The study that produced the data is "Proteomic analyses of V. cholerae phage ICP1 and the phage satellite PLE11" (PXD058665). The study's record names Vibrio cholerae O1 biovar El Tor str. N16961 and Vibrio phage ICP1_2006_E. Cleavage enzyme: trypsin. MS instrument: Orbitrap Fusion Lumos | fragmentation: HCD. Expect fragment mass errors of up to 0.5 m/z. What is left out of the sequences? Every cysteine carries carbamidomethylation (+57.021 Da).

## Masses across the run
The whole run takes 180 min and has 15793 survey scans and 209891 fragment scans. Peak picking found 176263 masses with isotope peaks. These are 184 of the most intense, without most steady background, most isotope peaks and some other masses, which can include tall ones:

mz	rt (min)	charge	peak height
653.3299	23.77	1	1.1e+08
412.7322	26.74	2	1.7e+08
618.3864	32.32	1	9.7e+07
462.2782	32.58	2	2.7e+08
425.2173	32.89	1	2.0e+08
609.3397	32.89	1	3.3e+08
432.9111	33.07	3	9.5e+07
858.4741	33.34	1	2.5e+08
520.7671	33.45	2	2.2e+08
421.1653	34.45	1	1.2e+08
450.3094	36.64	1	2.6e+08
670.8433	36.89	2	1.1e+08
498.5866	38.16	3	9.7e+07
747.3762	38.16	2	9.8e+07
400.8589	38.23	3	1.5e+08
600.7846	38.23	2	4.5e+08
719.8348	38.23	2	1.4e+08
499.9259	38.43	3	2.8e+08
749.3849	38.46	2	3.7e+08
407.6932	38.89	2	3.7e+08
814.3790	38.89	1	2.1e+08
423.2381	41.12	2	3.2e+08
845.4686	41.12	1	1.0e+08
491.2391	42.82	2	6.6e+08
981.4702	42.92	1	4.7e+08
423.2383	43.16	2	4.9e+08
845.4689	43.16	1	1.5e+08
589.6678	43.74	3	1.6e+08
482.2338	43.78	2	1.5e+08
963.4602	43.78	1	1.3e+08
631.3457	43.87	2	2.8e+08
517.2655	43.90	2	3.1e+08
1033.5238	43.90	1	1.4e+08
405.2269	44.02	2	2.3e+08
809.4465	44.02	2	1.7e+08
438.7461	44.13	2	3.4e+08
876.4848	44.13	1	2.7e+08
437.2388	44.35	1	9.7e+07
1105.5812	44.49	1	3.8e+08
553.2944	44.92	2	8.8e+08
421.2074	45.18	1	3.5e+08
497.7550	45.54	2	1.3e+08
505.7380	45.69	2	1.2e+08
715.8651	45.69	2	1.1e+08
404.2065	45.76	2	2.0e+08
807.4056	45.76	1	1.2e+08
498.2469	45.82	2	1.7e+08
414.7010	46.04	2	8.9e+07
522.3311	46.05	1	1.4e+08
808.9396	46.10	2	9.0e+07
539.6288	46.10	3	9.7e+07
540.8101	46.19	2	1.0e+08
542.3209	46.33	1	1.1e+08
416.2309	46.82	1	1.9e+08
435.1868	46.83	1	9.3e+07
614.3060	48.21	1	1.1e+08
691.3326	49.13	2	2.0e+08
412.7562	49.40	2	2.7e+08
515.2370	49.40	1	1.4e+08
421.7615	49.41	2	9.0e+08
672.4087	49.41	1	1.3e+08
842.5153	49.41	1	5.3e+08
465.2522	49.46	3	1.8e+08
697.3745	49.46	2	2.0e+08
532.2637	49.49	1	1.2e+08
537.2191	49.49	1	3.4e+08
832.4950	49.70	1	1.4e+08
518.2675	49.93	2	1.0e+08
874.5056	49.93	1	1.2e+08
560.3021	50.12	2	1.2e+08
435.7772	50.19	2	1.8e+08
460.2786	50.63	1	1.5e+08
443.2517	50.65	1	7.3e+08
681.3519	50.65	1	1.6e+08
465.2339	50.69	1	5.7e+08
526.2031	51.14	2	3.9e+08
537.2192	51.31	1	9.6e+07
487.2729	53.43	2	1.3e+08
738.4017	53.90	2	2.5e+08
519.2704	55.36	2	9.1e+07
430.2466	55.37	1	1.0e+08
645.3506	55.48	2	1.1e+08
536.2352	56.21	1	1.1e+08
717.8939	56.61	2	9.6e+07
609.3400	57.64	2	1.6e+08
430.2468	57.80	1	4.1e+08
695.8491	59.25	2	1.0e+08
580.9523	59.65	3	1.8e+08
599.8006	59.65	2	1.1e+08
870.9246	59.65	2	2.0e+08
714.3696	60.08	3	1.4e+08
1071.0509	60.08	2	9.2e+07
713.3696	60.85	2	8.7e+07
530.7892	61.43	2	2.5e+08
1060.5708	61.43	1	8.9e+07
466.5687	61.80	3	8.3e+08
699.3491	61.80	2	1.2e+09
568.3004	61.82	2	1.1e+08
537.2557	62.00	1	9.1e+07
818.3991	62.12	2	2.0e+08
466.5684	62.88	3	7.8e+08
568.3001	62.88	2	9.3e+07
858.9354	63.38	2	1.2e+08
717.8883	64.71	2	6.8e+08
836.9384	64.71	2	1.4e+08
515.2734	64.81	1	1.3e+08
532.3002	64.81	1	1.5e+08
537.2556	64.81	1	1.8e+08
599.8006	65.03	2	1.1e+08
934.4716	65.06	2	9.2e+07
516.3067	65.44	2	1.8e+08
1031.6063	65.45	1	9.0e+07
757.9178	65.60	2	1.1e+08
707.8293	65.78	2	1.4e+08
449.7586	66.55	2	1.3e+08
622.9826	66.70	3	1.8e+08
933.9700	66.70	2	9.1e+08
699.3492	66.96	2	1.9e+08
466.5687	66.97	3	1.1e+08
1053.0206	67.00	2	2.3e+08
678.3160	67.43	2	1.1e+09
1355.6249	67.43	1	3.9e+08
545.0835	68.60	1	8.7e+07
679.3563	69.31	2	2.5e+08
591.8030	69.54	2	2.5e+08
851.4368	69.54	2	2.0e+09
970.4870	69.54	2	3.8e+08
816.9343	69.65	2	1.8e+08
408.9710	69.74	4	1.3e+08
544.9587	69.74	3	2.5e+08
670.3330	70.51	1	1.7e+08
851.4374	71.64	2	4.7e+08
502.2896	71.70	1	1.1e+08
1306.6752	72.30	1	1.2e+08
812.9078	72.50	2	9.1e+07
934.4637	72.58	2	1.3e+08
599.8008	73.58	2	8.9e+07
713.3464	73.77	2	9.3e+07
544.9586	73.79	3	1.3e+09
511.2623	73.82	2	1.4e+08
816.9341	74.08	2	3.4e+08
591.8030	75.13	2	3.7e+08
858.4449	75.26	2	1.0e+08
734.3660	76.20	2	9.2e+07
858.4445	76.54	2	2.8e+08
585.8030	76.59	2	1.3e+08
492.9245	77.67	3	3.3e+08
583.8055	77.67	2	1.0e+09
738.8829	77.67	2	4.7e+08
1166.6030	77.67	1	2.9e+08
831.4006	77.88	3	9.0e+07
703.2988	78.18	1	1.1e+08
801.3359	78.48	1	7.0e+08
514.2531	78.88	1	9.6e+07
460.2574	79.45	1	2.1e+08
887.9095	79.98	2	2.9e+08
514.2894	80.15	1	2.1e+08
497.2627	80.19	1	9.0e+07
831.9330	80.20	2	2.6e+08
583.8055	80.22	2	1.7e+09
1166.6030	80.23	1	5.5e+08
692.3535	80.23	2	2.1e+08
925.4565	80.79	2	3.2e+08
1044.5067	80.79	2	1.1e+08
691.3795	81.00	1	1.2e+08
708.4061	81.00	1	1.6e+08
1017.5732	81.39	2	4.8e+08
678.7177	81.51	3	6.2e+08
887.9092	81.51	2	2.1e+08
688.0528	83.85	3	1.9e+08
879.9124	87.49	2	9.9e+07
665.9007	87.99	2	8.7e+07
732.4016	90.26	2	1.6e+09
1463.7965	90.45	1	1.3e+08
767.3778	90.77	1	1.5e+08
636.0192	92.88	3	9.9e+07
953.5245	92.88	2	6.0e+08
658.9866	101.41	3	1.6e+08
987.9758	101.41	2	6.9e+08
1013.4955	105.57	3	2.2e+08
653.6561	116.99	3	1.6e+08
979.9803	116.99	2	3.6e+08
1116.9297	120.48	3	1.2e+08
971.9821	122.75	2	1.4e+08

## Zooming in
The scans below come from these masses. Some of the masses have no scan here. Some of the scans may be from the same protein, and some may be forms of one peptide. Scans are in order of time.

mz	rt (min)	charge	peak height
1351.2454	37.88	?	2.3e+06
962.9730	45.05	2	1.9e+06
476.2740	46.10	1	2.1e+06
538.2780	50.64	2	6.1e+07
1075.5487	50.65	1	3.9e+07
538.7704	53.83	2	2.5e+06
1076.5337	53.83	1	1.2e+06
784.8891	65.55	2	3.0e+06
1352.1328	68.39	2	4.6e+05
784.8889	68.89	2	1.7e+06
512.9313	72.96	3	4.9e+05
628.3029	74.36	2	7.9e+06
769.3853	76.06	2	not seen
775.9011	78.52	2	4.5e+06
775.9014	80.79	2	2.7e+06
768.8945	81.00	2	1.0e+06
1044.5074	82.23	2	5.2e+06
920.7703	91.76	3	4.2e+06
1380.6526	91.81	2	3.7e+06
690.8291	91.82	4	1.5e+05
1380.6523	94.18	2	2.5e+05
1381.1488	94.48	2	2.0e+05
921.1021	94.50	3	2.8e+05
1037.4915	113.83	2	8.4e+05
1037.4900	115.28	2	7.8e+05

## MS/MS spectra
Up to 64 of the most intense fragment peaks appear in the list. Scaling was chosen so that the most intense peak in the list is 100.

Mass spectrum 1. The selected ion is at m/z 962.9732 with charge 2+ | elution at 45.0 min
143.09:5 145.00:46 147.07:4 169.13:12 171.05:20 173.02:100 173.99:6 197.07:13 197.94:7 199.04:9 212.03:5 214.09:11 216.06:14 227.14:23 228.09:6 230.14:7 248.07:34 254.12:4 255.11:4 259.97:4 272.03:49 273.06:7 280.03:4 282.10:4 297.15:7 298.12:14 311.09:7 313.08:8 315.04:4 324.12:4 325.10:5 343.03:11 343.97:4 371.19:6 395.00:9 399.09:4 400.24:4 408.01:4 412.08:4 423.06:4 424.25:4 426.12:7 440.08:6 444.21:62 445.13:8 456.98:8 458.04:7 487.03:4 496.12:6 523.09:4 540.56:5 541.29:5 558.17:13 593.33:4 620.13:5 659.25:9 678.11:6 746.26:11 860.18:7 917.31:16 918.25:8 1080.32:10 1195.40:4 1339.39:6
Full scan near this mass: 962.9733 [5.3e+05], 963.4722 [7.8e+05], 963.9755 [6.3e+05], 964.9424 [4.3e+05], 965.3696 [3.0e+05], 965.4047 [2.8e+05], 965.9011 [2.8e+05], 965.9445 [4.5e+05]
Peptide call: TAVVNTGSDYGNSTNPVTK
Est. probability: 99%
Competing matches: none in contention
Interpreted peaks: 145.00 = a2 | 147.07 = y1 | 173.02 = b2 | 248.07 = y2 | 254.12 = b3-H2O | 272.03 = b3 | 343.03 = a4 | 371.19 = b4 | 426.12 = y4-H2O | 444.21 = y4 | 445.13 = y4 isotope | 558.17 = y5 | 659.25 = y6 | 746.26 = y7 | 917.31 = y9 | 918.25 = y9 isotope | 1080.32 = y10 | 1195.40 = y11

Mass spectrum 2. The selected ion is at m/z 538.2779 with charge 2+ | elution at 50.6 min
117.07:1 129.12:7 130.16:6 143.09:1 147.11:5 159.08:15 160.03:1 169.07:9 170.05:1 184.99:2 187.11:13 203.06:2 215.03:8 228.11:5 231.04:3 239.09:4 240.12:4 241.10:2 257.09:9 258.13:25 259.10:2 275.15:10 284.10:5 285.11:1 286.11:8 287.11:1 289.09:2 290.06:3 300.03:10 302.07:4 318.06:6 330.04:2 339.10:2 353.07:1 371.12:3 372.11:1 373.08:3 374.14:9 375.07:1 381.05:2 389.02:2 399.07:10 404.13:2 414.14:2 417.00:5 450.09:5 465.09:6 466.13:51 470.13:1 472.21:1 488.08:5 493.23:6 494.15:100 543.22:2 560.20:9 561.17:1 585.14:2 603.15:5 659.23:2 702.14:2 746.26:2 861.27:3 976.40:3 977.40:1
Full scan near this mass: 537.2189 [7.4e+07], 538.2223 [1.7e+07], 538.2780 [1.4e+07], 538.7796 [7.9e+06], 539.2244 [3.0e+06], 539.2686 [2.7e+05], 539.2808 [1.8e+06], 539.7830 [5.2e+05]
Peptide call: VDDSVWVQK
Est. probability: 99%
Competing matches: none in contention
Interpreted peaks: 129.12 = y1-H2O | 147.11 = y1 | 159.08 = Imm-W | 187.11 = a2 | 215.03 = b2 | 257.09 = y2-H2O | 258.13 = y2-NH3 | 275.15 = y2 | 302.07 = a3 | 330.04 = b3 | 374.14 = y3 | 375.07 = y3 isotope | 399.07 = b4-H2O | 417.00 = b4 | 560.20 = y4 | 561.17 = y4 isotope | 861.27 = y7 | 976.40 = y8 | 977.40 = y8 isotope

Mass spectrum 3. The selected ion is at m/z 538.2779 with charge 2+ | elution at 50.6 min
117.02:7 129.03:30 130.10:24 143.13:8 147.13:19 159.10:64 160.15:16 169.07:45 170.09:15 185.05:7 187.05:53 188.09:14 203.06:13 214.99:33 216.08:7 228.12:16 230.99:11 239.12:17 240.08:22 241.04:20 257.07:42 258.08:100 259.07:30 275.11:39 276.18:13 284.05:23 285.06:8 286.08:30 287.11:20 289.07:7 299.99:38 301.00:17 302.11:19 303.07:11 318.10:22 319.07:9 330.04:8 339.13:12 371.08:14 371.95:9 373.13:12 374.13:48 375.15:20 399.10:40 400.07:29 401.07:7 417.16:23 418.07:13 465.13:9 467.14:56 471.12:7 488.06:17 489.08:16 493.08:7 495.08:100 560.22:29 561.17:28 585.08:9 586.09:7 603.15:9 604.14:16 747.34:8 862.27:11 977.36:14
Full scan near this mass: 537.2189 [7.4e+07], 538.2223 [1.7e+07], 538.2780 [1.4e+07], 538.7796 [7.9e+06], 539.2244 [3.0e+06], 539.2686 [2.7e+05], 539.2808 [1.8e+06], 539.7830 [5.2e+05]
The same precursor as scan 2 and at about the same time. The peaks in common include scan 2's b2, b3, b4, y1, y2, y3 and y4.
Peptide call: VDDSVWVQK
Est. probability: 99%
Competing matches: none in contention
Interpreted peaks: 129.03 = y1-H2O | 147.13 = y1 | 159.10 = Imm-W | 187.05 = a2 | 214.99 = b2 | 257.07 = y2-H2O | 258.08 = y2-NH3 | 275.11 = y2 | 302.11 = a3 | 330.04 = b3 | 374.13 = y3 | 399.10 = b4-H2O | 417.16 = b4 | 560.22 = y4

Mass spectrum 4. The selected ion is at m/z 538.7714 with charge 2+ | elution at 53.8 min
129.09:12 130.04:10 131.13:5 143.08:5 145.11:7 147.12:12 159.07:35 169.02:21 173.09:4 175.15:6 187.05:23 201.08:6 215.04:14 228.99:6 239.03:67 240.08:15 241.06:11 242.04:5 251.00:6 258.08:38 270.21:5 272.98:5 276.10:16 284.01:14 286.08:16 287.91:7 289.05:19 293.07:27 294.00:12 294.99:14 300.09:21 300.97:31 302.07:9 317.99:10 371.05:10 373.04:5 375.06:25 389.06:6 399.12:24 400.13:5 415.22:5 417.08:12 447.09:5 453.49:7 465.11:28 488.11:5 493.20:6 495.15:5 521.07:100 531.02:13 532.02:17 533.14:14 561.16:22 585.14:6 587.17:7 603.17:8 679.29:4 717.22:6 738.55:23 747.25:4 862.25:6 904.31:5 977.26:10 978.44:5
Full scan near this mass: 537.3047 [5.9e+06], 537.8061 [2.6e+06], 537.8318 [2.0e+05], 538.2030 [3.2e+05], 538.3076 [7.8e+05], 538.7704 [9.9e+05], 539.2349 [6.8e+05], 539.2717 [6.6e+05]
Compared with scan 2, the neutral mass is about 0.99 Da heavier. Shared peaks include scan 2's b2, b4 and y1.
Peptide call: VDDSVWVQ(deam)K
Est. probability: 99%
Competing matches: none in contention
Interpreted peaks: 129.09 = y1-H2O | 147.12 = y1 | 159.07 = Imm-W | 187.05 = a2 | 215.04 = b2 | 258.08 = y2-H2O | 276.10 = y2 | 375.06 = y3 | 389.06 = a4 | 399.12 = b4-H2O | 400.13 = b4-H2O isotope | 417.08 = b4 | 488.11 = a5 | 561.16 = y4 | 747.25 = y6 | 862.25 = y7 | 977.26 = y8 | 978.44 = y8 isotope

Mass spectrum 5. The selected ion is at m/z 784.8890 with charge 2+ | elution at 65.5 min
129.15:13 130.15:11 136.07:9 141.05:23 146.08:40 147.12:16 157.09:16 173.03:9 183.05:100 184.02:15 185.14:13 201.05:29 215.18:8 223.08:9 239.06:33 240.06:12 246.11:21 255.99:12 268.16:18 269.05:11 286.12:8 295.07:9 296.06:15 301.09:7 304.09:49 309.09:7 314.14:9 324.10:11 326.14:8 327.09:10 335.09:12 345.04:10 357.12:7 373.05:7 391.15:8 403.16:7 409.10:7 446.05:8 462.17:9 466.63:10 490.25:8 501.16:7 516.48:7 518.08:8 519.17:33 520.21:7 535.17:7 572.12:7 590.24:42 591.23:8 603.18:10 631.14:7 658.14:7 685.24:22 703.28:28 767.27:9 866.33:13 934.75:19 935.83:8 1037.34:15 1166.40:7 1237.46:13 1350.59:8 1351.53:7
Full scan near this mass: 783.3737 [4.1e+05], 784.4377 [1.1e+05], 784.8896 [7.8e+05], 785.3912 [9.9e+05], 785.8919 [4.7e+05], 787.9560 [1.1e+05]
Peptide call: W(diox)LAEGNYLAGSEVK
Est. probability: 90%
Competing matches: none in contention
Interpreted peaks: 136.07 = Imm-Y | 246.11 = y2 | 304.09 = a2 | 314.14 = b2-H2O | 357.12 = y3-H2O | 403.16 = b3 | 462.17 = y4 | 501.16 = y5-H2O | 519.17 = y5 | 520.21 = y5 isotope | 590.24 = y6 | 591.23 = y6 isotope | 685.24 = b6-H2O | 703.28 = y7 or b6 | 866.33 = b7 or y8 | 1037.34 = y10 | 1237.46 = y12 | 1350.59 = y13 | 1351.53 = y13 isotope

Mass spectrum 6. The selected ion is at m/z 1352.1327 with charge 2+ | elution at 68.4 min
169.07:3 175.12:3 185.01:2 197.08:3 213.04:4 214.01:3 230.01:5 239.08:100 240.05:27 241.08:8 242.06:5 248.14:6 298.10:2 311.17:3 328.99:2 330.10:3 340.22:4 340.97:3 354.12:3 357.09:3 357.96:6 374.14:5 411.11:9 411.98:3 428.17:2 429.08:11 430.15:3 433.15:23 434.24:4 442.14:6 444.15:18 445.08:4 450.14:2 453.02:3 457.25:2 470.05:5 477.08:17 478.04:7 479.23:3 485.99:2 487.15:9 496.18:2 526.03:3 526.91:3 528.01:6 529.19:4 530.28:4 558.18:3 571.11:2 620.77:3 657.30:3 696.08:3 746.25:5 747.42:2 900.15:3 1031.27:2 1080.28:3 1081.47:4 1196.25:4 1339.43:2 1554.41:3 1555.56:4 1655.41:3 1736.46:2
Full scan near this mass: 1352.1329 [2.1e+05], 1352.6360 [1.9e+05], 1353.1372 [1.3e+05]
Relative to scan 1, this peptide measures about 778.32 Da heavier. Shared peaks include that scan's y2, y4, y5, y7 and y10.
Peptide call: SDNIWYTAVVNTGSDYGNSTNPVTK
Est. probability: 80%
Competing matches: something else, 20%
Interpreted peaks: 175.12 = a2 | 185.01 = b2-H2O | 230.01 = y2-H2O | 248.14 = y2 | 330.10 = y3-NH3 | 444.15 = y4 | 445.08 = y4 isotope | 558.18 = y5 | 746.25 = y7 | 747.42 = y7 isotope | 1080.28 = y10 | 1339.43 = y13

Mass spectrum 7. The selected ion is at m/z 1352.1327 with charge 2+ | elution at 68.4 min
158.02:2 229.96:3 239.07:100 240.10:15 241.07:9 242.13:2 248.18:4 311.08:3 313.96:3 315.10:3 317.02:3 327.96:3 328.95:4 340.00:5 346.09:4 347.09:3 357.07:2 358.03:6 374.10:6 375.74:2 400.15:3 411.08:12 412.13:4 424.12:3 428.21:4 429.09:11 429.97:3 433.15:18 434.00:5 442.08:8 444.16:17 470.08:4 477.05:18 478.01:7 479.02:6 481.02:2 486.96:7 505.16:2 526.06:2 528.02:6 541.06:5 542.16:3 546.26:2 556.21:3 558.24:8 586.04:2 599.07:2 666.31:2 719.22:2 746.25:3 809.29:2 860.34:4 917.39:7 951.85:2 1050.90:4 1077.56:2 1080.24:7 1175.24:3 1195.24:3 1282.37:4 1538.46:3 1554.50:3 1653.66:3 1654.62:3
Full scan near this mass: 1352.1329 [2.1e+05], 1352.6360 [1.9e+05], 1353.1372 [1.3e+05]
Relative to scan 1, this peptide measures about 778.32 Da heavier. The peaks in common include that scan's y2, y4, y5, y7 and y9.
Peptide call: SDNIWYTAVVNTGSDYGNSTNPVTK
Est. probability: 90%
Competing matches: none in contention
Interpreted peaks: 229.96 = y2-H2O | 248.18 = y2 | 317.02 = b3 | 347.09 = y3 | 444.16 = y4 | 558.24 = y5 | 599.07 = b5-NH3 | 746.25 = y7 | 860.34 = y8 | 917.39 = y9 | 1653.66 = y16 | 1654.62 = y16 isotope

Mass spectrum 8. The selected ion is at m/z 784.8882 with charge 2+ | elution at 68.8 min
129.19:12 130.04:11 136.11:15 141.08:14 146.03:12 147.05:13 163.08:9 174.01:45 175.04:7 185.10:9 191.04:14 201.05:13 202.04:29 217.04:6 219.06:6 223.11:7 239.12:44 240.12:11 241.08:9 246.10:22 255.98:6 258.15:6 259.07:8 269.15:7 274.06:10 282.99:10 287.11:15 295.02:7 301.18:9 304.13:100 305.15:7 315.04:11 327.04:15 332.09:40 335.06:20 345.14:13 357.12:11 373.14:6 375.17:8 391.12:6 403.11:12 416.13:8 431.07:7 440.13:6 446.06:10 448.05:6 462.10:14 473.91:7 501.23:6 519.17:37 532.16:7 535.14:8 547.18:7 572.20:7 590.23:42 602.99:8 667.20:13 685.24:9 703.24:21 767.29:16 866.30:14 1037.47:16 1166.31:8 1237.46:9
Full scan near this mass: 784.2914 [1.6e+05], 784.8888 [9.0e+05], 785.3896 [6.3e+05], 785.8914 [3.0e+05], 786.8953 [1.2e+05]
The same precursor as scan 5, but 3 min later. The peaks in common include that scan's b3, y2, y4, y5, y6, y10 and y12.
Peptide call: W(diox)LAEGNYLAGSEVK
Est. probability: 90%
Competing matches: none in contention
Interpreted peaks: 136.11 = Imm-Y | 147.05 = y1 | 191.04 = a1 | 246.10 = y2 | 304.13 = a2 | 315.04 = b2-NH3 | 332.09 = b2 | 357.12 = y3-H2O | 403.11 = b3 | 462.10 = y4 | 501.23 = y5-H2O | 519.17 = y5 | 532.16 = b4 | 590.23 = y6 | 685.24 = b6-H2O | 703.24 = b6 or y7 | 866.30 = b7 or y8 | 1037.47 = y10 | 1237.46 = y12

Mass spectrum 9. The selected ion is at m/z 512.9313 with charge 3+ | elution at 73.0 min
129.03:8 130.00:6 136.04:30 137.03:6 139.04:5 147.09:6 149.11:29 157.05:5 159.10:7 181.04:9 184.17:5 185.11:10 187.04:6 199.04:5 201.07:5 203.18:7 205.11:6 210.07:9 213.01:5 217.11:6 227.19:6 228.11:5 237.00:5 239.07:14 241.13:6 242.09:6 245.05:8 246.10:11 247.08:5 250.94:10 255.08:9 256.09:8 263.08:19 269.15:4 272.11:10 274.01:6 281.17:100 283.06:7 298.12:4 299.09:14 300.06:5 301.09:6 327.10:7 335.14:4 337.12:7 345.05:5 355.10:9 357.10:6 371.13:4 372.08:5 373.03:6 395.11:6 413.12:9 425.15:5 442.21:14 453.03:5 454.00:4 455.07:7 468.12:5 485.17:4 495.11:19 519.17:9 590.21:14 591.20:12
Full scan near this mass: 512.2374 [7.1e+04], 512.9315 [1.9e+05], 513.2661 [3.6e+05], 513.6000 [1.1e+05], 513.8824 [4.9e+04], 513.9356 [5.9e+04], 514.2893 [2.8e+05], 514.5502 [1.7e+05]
Relative to scan 8, the neutral mass is about 31.99 Da lighter. Shared peaks include scan 8's y1, y2, y5 and y6. Moved by the same mass: scan 8's b3 to 371.13.
Peptide call: WLAEGNYLAGSEVK
Est. probability: 90%
Competing matches: none in contention
Interpreted peaks: 136.04 = Imm-Y | 147.09 = y1 | 246.10 = y2 | 272.11 = a2 | 371.13 = b3 | 519.17 = y5 | 590.21 = y6

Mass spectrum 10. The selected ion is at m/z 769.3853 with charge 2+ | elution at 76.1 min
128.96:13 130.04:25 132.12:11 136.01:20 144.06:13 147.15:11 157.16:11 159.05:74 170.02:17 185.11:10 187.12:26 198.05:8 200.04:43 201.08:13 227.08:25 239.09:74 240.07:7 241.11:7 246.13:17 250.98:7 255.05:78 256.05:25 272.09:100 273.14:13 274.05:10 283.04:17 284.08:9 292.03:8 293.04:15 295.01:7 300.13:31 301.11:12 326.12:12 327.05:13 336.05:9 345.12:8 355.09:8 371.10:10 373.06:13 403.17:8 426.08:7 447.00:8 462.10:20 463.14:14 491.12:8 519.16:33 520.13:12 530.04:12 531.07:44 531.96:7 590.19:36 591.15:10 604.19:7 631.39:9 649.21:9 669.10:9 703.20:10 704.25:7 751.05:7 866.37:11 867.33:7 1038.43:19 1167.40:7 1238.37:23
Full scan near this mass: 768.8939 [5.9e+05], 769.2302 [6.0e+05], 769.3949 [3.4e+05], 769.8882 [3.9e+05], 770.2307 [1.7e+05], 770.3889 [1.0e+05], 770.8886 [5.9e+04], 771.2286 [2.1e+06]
Relative to scan 9, the neutral mass is about 0.98 Da heavier. The peaks in common include scan 9's b3, y1, y2, y5 and y6.
Peptide call: WLAEGN(deam)YLAGSEVK
Est. probability: 90%
Competing matches: none in contention
Interpreted peaks: 128.96 = y1-H2O | 130.04 = y1-NH3 | 136.01 = Imm-Y | 147.15 = y1 | 246.13 = y2 | 272.09 = a2 | 300.13 = b2 | 371.10 = b3 | 462.10 = y4 | 491.12 = y9 2+ | 519.16 = y5 | 520.13 = y5 isotope | 590.19 = y6 | 591.15 = y6 isotope | 703.20 = y7 | 866.37 = y8 | 867.33 = y8 isotope | 1038.43 = y10 | 1167.40 = y11 | 1238.37 = y12

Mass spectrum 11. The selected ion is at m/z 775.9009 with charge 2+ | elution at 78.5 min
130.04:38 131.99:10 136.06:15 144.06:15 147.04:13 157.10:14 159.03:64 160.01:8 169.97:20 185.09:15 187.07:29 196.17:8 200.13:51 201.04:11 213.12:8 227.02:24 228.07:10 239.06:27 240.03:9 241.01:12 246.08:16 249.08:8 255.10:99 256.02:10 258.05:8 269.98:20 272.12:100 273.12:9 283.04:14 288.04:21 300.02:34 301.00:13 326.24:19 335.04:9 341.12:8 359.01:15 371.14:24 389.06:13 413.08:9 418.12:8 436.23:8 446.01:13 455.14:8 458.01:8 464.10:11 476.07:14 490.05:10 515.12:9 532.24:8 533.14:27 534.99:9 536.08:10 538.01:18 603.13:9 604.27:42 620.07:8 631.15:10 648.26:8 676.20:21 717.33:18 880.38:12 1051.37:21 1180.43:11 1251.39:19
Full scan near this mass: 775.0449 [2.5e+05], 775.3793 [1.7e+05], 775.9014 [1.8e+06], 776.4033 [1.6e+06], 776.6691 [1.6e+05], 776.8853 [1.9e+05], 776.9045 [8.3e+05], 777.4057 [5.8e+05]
Compared with scan 9, the neutral mass is about 14.02 Da heavier. Shared peaks include that scan's b3, y1 and y2. Moved by the same mass: scan 9's y5 to 533.14, y6 to 604.27.
Peptide call: WLAEGNYLAGSE(me)VK
Est. probability: 90%
Competing matches: none in contention
Interpreted peaks: 130.04 = y1-NH3 | 136.06 = Imm-Y | 147.04 = y1 | 246.08 = y2 | 272.12 = a2 | 300.02 = b2 | 371.14 = b3 | 389.06 = y3 | 476.07 = y4 | 533.14 = y5 | 604.27 = y6 | 717.33 = y7 | 880.38 = y8 | 1051.37 = y10 | 1180.43 = y11 | 1251.39 = y12

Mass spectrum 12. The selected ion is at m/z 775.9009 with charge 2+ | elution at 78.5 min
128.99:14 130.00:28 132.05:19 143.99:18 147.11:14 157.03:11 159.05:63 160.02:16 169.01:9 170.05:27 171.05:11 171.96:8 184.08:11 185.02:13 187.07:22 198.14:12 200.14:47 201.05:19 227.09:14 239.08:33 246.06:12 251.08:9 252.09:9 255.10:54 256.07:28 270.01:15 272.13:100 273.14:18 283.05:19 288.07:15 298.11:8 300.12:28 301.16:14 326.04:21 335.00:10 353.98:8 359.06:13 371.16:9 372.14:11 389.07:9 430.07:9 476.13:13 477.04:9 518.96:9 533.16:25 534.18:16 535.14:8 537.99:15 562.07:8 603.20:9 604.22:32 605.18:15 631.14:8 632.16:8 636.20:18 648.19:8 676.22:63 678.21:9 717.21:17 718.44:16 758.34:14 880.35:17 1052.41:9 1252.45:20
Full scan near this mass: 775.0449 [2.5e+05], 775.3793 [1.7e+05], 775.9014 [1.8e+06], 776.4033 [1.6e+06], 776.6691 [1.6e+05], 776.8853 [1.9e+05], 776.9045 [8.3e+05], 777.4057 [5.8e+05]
The same precursor as scan 11 and at about the same time. Shared peaks include scan 11's y1, y2, y3, y4, y5, y6, y7 and y8.
Peptide call: WLAEGNYLAGSE(me)VK
Est. probability: 90%
Competing matches: none in contention
Interpreted peaks: 128.99 = y1-H2O | 130.00 = y1-NH3 | 147.11 = y1 | 246.06 = y2 | 272.13 = a2 | 300.12 = b2 | 359.06 = y7 2+ | 371.16 = b3 or y3-H2O | 372.14 = y3-NH3 | 389.07 = y3 | 476.13 = y4 | 533.16 = y5 | 604.22 = y6 | 605.18 = y6 isotope | 717.21 = y7 | 880.35 = y8

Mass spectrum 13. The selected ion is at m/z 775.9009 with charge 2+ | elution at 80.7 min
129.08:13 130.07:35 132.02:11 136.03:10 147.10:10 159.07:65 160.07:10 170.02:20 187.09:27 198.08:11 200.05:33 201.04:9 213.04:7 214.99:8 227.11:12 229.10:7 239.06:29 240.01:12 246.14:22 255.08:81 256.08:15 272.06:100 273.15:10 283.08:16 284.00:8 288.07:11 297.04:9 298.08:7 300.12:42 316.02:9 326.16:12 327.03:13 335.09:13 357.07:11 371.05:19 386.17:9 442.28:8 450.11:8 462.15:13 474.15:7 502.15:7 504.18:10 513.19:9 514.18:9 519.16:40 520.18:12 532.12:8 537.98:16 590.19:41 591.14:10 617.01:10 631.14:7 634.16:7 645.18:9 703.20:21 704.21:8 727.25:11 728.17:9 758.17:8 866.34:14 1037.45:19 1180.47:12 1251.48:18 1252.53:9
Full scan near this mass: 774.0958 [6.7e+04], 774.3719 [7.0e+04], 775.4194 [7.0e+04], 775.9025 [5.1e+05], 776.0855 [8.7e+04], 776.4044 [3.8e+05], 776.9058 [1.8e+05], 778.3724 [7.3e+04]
Same precursor as scan 11, but 2 min later. A modification may sit on another residue here, which would move the fragments between the two sites. Shared peaks include that scan's b2, b3, y1, y2, y11 and y12.
Peptide call: WLAE(me)GNYLAGSEVK
Est. probability: 90%
Competing matches: none in contention
Interpreted peaks: 129.08 = y1-H2O | 136.03 = Imm-Y | 147.10 = y1 | 229.10 = y2-NH3 | 246.14 = y2 | 272.06 = a2 | 300.12 = b2 | 357.07 = y3-H2O | 371.05 = b3 | 462.15 = y4 | 502.15 = y5-NH3 | 514.18 = b4 | 519.16 = y5 | 520.18 = y5 isotope | 590.19 = y6 | 591.14 = y6 isotope | 703.20 = y7 | 704.21 = y7 isotope | 866.34 = y8 | 1037.45 = y10 | 1180.47 = y11 | 1251.48 = y12 | 1252.53 = y12 isotope

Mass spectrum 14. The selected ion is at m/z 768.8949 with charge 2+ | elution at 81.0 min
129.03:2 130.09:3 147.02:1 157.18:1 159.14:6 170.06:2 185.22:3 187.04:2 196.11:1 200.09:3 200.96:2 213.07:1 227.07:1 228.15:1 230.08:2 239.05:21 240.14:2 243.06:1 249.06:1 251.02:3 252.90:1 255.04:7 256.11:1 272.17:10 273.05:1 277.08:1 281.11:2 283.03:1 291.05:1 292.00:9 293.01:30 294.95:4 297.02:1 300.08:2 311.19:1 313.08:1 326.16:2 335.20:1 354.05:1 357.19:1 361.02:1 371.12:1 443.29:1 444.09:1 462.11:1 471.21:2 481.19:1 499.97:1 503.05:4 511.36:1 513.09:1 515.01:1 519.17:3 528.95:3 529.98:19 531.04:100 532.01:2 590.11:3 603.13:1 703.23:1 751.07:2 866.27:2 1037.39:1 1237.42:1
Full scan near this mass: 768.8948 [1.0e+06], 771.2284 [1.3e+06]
Relative to scan 10, the neutral mass is about 0.98 Da lighter. Shared peaks include scan 10's b2, y5 and y6.
Peptide call: WLAEGNYLAGSEVK
Est. probability: 90%
Competing matches: none in contention
Interpreted peaks: 130.09 = y1-NH3 | 272.17 = a2 | 300.08 = b2 | 519.17 = y5 | 590.11 = y6

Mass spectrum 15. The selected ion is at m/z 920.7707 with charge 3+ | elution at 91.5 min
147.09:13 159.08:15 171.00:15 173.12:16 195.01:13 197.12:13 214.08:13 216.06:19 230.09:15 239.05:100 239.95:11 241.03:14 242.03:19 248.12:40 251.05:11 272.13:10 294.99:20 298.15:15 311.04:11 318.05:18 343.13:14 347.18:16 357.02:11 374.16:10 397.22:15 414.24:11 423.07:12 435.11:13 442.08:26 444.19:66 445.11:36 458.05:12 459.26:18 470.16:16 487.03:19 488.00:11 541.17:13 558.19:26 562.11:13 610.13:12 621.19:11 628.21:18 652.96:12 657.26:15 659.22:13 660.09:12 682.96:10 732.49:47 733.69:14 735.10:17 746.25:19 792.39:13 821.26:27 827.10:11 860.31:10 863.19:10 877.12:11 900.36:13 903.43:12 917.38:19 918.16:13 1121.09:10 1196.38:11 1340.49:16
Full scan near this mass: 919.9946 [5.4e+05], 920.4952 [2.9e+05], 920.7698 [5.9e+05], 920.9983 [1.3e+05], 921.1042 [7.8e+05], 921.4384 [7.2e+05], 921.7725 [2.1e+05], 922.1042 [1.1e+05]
Relative to scan 7, this peptide measures about 57.04 Da heavier. Recurring here: scan 7's y2, y3, y4, y5, y7, y8 and y9.
Peptide call: GSDNIWYTAVVNTGSDYGNSTNPVTK
Est. probability: 99%
Competing matches: none in contention
Interpreted peaks: 147.09 = y1 | 159.08 = Imm-W | 230.09 = y2-H2O | 242.03 = b3-H2O | 248.12 = y2 | 347.18 = y3 | 357.02 = b4-NH3 | 374.16 = b4 or y7 2+ | 444.19 = y4 | 459.26 = y9 2+ | 487.03 = b5 | 541.17 = y5-NH3 or y10 2+ | 558.19 = y5 | 659.22 = y6 | 746.25 = y7 | 860.31 = y8 | 877.12 = y17 2+ | 900.36 = y9-NH3 | 917.38 = y9

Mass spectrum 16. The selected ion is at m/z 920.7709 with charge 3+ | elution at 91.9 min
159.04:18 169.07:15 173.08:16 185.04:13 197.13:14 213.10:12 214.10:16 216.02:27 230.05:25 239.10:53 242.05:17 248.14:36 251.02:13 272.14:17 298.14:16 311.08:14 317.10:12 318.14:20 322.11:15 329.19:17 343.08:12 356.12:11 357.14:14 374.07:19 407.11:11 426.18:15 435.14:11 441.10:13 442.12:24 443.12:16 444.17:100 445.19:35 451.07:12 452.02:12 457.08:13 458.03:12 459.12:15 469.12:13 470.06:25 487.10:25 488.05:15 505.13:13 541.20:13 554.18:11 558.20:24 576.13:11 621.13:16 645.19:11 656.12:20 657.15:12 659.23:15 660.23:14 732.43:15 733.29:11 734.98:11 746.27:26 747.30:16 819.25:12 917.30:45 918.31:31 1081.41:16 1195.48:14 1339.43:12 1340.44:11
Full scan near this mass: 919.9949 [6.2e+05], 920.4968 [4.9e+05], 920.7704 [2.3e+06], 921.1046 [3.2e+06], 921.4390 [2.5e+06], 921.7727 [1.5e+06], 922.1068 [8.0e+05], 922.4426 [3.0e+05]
The same precursor as scan 15 and at about the same time. Shared peaks include scan 15's b5, y2, y4, y5, y6, y7 and y9.
Peptide call: GSDNIWYTAVVNTGSDYGNSTNPVTK
Est. probability: 90%
Competing matches: none in contention
Interpreted peaks: 159.04 = Imm-W | 230.05 = y2-H2O | 242.05 = b3-H2O | 248.14 = y2 | 374.07 = b4 | 426.18 = y4-H2O | 444.17 = y4 | 445.19 = y4 isotope | 459.12 = a5 or y9 2+ | 469.12 = b5-H2O or b8 2+ | 470.06 = b5-NH3 | 487.10 = b5 | 541.20 = y5-NH3 or y10 2+ | 558.20 = y5 | 645.19 = a6 | 656.12 = b6-NH3 | 659.23 = y6 | 746.27 = y7 | 747.30 = y7 isotope | 819.25 = b7-NH3 | 917.30 = y9 | 918.31 = y9 isotope | 1195.48 = y11 | 1339.43 = y13 | 1340.44 = y13 isotope

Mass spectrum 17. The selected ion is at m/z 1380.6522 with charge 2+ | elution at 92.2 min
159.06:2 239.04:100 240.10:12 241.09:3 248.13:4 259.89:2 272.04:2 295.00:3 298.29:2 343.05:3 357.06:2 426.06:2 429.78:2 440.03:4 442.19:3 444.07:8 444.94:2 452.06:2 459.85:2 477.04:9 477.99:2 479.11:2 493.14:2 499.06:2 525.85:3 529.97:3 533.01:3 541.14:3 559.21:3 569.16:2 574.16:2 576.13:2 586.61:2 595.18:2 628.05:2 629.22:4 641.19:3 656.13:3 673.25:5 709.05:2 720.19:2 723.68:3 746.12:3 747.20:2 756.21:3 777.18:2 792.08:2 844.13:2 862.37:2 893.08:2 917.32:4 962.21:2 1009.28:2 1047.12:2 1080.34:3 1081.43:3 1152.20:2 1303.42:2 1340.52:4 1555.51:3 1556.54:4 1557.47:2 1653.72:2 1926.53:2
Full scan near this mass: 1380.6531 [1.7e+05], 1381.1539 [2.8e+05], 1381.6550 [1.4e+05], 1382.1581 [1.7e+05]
The same neutral mass as scan 15, in a different charge state. Shared peaks include that scan's y2, y4, y7 and y9.
Peptide call: GSDNIWYTAVVNTGSDYGNSTNPVTK
Est. probability: 90%
Competing matches: none in contention
Interpreted peaks: 248.13 = y2 | 259.89 = b3 | 357.06 = b4-NH3 | 444.07 = y4 | 444.94 = y4 isotope | 541.14 = y5-NH3 | 641.19 = y6-H2O | 656.13 = b6-NH3 | 673.25 = b6 | 746.12 = y7 | 917.32 = y9 | 1080.34 = y10 | 1303.42 = b12-NH3 | 1653.72 = y16

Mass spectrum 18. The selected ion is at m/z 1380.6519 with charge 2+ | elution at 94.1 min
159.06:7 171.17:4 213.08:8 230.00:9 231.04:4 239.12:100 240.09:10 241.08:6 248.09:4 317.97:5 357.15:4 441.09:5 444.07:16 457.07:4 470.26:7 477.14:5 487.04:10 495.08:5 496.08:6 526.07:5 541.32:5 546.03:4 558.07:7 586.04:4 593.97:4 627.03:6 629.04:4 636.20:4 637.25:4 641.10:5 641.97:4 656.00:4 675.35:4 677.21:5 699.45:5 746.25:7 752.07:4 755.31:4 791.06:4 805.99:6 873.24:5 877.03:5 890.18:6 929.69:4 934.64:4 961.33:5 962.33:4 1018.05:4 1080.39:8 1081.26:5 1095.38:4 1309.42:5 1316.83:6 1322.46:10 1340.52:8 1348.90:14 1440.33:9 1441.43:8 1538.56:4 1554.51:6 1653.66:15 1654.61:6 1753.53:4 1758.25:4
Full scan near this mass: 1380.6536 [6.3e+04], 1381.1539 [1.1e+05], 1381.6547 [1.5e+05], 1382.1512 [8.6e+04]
Same precursor as scan 17, but 2 min later. The peaks in common include scan 17's y2, y4, y7, y10 and y16.
Peptide call: GSDNIWYTAVVNTGSDYGNSTNPVTK
Est. probability: 90%
Competing matches: none in contention
Interpreted peaks: 159.06 = Imm-W | 230.00 = y2-H2O | 248.09 = y2 | 444.07 = y4 | 487.04 = b5 | 558.07 = y5 | 656.00 = b6-NH3 | 746.25 = y7 | 1080.39 = y10 | 1081.26 = y10 isotope | 1322.46 = y13-NH3 | 1440.33 = y14 | 1441.43 = y14 isotope | 1554.51 = y15 | 1653.66 = y16 | 1654.61 = y16 isotope

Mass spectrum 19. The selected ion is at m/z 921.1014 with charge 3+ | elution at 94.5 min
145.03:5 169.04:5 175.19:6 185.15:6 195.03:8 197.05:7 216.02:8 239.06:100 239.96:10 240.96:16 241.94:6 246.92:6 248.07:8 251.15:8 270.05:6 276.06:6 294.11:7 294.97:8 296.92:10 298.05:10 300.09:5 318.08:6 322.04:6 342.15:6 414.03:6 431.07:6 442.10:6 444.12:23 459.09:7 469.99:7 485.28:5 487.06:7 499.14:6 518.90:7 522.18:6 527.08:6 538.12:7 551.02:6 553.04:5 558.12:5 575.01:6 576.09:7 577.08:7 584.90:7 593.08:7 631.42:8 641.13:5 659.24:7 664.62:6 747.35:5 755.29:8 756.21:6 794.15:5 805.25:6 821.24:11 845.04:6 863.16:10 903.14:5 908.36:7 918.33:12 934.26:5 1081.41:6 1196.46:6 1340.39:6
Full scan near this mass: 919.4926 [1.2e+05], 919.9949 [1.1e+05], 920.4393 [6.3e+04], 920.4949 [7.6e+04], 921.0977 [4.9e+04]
Compared with scan 16, this peptide measures about 0.99 Da heavier. Recurring here: scan 16's b5, y2, y4, y5 and y6.
Peptide call: GSDNIWYTAVVNTGSDYGN(deam)STNPVTK
Est. probability: 60%
Competing matches: GSDNIWYTAVVNTGSDYGNSTN(deam)PVTK, 15%; something else, 25%
Positional isomers that this scan does not fully resolve.
Interpreted peaks (top candidate): 145.03 = b2 | 248.07 = y2 | 431.07 = y8 2+ | 444.12 = y4 | 487.06 = b5 | 558.12 = y5 | 659.24 = y6 | 918.33 = y9 | 1081.41 = y10 | 1196.46 = y11

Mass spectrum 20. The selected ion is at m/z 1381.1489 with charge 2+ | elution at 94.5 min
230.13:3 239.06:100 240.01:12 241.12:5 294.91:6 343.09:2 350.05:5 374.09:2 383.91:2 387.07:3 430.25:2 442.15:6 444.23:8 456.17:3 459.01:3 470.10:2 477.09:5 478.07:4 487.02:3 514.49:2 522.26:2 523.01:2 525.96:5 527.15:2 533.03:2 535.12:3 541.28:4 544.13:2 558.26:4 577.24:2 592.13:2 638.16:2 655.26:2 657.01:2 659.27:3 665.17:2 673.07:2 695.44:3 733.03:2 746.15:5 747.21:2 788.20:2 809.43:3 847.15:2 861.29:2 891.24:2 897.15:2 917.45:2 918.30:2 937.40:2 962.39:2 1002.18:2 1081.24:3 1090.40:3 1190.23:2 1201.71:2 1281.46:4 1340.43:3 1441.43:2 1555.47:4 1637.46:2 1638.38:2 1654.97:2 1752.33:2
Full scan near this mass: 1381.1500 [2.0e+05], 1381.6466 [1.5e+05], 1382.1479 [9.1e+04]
Against scan 16, this peptide measures about 0.99 Da heavier. Shared peaks include scan 16's b4, b5, y4, y5, y6 and y7.
Peptide call: GSDNIWYTAVVNTGSDYGN(deam)STNPVTK
Est. probability: 90%
Competing matches: none in contention
Interpreted peaks: 230.13 = y2-H2O | 374.09 = b4 | 444.23 = y4 | 459.01 = a5 | 470.10 = b5-NH3 | 487.02 = b5 | 541.28 = y5-NH3 | 558.26 = y5 | 659.27 = y6 | 673.07 = b6 | 746.15 = y7 | 747.21 = y7 isotope | 861.29 = y8 | 937.40 = b8 | 1081.24 = y10 | 1090.40 = b10-NH3 | 1340.43 = y13 | 1555.47 = y15

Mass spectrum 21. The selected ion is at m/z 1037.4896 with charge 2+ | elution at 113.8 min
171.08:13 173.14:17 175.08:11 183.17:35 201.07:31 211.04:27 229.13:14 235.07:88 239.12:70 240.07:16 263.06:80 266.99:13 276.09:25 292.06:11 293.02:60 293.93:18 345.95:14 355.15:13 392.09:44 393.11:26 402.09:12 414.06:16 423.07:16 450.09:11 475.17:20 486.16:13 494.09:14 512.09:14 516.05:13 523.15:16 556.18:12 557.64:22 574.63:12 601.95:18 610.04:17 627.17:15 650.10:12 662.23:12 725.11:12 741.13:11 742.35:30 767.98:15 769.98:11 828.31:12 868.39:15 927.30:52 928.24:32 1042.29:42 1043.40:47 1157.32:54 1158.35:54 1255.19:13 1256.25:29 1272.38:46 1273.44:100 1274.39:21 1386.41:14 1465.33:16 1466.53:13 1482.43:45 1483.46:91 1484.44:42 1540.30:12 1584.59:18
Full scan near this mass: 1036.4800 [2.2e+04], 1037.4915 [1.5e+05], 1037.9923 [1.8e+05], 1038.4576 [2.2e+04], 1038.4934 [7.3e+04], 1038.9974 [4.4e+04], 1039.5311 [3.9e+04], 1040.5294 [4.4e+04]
Peptide call: VYEVTPLNDDWN(deam)GFFTR
Est. probability: 95%
Competing matches: none in contention
Interpreted peaks: 175.08 = y1 | 235.07 = a2 | 263.06 = b2 | 276.09 = y2 | 392.09 = b3 | 423.07 = y3 | 627.17 = y5 | 742.35 = y6 | 1043.40 = y8 | 1272.38 = y10 | 1482.43 = y12

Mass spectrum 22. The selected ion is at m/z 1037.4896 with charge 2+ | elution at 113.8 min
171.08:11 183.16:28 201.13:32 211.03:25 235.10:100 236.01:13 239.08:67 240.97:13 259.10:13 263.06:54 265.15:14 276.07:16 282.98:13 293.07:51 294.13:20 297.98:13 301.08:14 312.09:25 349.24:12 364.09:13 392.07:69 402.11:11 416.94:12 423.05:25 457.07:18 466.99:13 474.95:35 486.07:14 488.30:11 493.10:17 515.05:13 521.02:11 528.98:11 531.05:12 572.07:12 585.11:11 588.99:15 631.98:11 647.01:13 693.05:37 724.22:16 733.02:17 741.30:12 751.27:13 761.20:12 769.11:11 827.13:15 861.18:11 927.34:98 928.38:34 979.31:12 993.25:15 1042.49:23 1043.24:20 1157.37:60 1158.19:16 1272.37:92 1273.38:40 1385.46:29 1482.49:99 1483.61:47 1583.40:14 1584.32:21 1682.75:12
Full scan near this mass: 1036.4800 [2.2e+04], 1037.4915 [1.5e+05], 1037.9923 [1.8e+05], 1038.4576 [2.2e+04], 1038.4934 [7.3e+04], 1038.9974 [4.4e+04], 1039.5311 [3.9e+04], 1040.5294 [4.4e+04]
The same precursor as scan 21 and at about the same time. A modification may sit on another residue here, which would move the fragments between the two sites. The peaks in common include that scan's b2, b3, y2, y3, y10 and y12.
Peptide call: VYEVTPLN(deam)DDWNGFFTR
Est. probability: 95%
Competing matches: none in contention
Interpreted peaks: 235.10 = a2 | 259.10 = y2-NH3 | 263.06 = b2 | 276.07 = y2 | 364.09 = a3 | 392.07 = b3 | 423.05 = y3 | 693.05 = y11 2+ | 724.22 = y6-NH3 | 741.30 = y6 | 927.34 = y7 | 928.38 = y7 isotope | 1042.49 = y8 | 1157.37 = y9 | 1158.19 = y9 isotope | 1272.37 = y10 | 1273.38 = y10 isotope | 1385.46 = y11 | 1482.49 = y12 | 1483.61 = y12 isotope | 1682.75 = y14

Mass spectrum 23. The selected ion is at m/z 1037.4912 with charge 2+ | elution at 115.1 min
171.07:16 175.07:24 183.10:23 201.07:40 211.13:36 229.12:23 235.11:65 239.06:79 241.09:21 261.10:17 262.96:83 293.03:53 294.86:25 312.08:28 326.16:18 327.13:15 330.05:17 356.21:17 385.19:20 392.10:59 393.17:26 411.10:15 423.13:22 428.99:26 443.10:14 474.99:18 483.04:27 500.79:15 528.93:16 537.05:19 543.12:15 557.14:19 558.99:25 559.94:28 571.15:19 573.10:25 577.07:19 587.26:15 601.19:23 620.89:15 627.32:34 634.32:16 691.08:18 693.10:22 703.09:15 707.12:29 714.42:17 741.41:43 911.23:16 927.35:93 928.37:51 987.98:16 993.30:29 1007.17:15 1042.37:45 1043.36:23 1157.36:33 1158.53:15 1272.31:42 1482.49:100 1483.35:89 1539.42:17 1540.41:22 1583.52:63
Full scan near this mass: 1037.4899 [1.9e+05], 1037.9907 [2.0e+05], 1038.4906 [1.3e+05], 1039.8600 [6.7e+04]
The same precursor as scan 21. A modification may sit on another residue here, which would move the fragments between the two sites. Recurring here: scan 21's b2, b3, y1, y3, y5, y10 and y12.
Peptide call: VYEVTPLN(deam)DDWNGFFTR
Est. probability: 55%
Competing matches: VYEVTPLNDDWN(deam)GFFTR, 35%
Positional isomers that this scan does not fully resolve.
Interpreted peaks (top candidate): 175.07 = y1 | 235.11 = a2 | 262.96 = b2 | 392.10 = b3 | 423.13 = y3 | 627.32 = y5 | 741.41 = y6 | 927.35 = y7 | 928.37 = y7 isotope | 987.98 = y16 2+ | 1042.37 = y8 | 1043.36 = y8 isotope | 1157.36 = y9 | 1158.53 = y9 isotope | 1272.31 = y10 | 1482.49 = y12 | 1483.35 = y12 isotope | 1583.52 = y13

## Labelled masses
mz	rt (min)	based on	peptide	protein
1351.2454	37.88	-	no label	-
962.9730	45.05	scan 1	TAVVNTGSDYGNSTNPVTK	ORF70
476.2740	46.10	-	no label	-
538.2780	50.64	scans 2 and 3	VDDSVWVQK	ORF70
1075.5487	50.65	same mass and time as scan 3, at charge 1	VDDSVWVQK	ORF70
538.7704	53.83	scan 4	VDDSVWVQ(deam)K	ORF70
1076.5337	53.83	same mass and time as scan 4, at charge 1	VDDSVWVQ(deam)K	ORF70
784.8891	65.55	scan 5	W(diox)LAEGNYLAGSEVK	ORF70
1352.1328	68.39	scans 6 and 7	SDNIWYTAVVNTGSDYGNSTNPVTK	ORF70
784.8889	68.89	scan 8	W(diox)LAEGNYLAGSEVK	ORF70
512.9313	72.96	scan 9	WLAEGNYLAGSEVK	ORF70
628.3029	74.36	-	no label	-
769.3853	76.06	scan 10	WLAEGN(deam)YLAGSEVK	ORF70
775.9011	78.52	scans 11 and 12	WLAEGNYLAGSE(me)VK	ORF70
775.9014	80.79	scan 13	WLAE(me)GNYLAGSEVK	ORF70
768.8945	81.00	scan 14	WLAEGNYLAGSEVK	ORF70
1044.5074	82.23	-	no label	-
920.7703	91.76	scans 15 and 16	GSDNIWYTAVVNTGSDYGNSTNPVTK	ORF70
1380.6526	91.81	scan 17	GSDNIWYTAVVNTGSDYGNSTNPVTK	ORF70
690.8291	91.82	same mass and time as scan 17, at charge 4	GSDNIWYTAVVNTGSDYGNSTNPVTK	ORF70
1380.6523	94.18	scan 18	GSDNIWYTAVVNTGSDYGNSTNPVTK	ORF70
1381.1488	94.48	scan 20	GSDNIWYTAVVNTGSDYGN(deam)STNPVTK	ORF70
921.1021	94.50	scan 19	GSDNIWYTAVVNTGSDYGN(deam)STNPVTK (uncertain)	ORF70, if the peptide is right
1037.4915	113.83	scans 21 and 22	VYEVTPLNDDWN(deam)GFFTR	ORF70
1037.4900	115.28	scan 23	VYEVTPLN(deam)DDWNGFFTR (site uncertain)	ORF70

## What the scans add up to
- Scans 1, 2, 3, 4, 5, 7, 8, 9, 10, 11, 12, 13, 14, 15, 16, 17, 18, 20, 21, 22 and 23: 6 peptides of Uncharacterized protein ORF70 (ORF70, F1D192, Vibrio phage ICP1). These scans cover residues 44-109 of its 355 residues. Scans 6 and 19 may belong here too.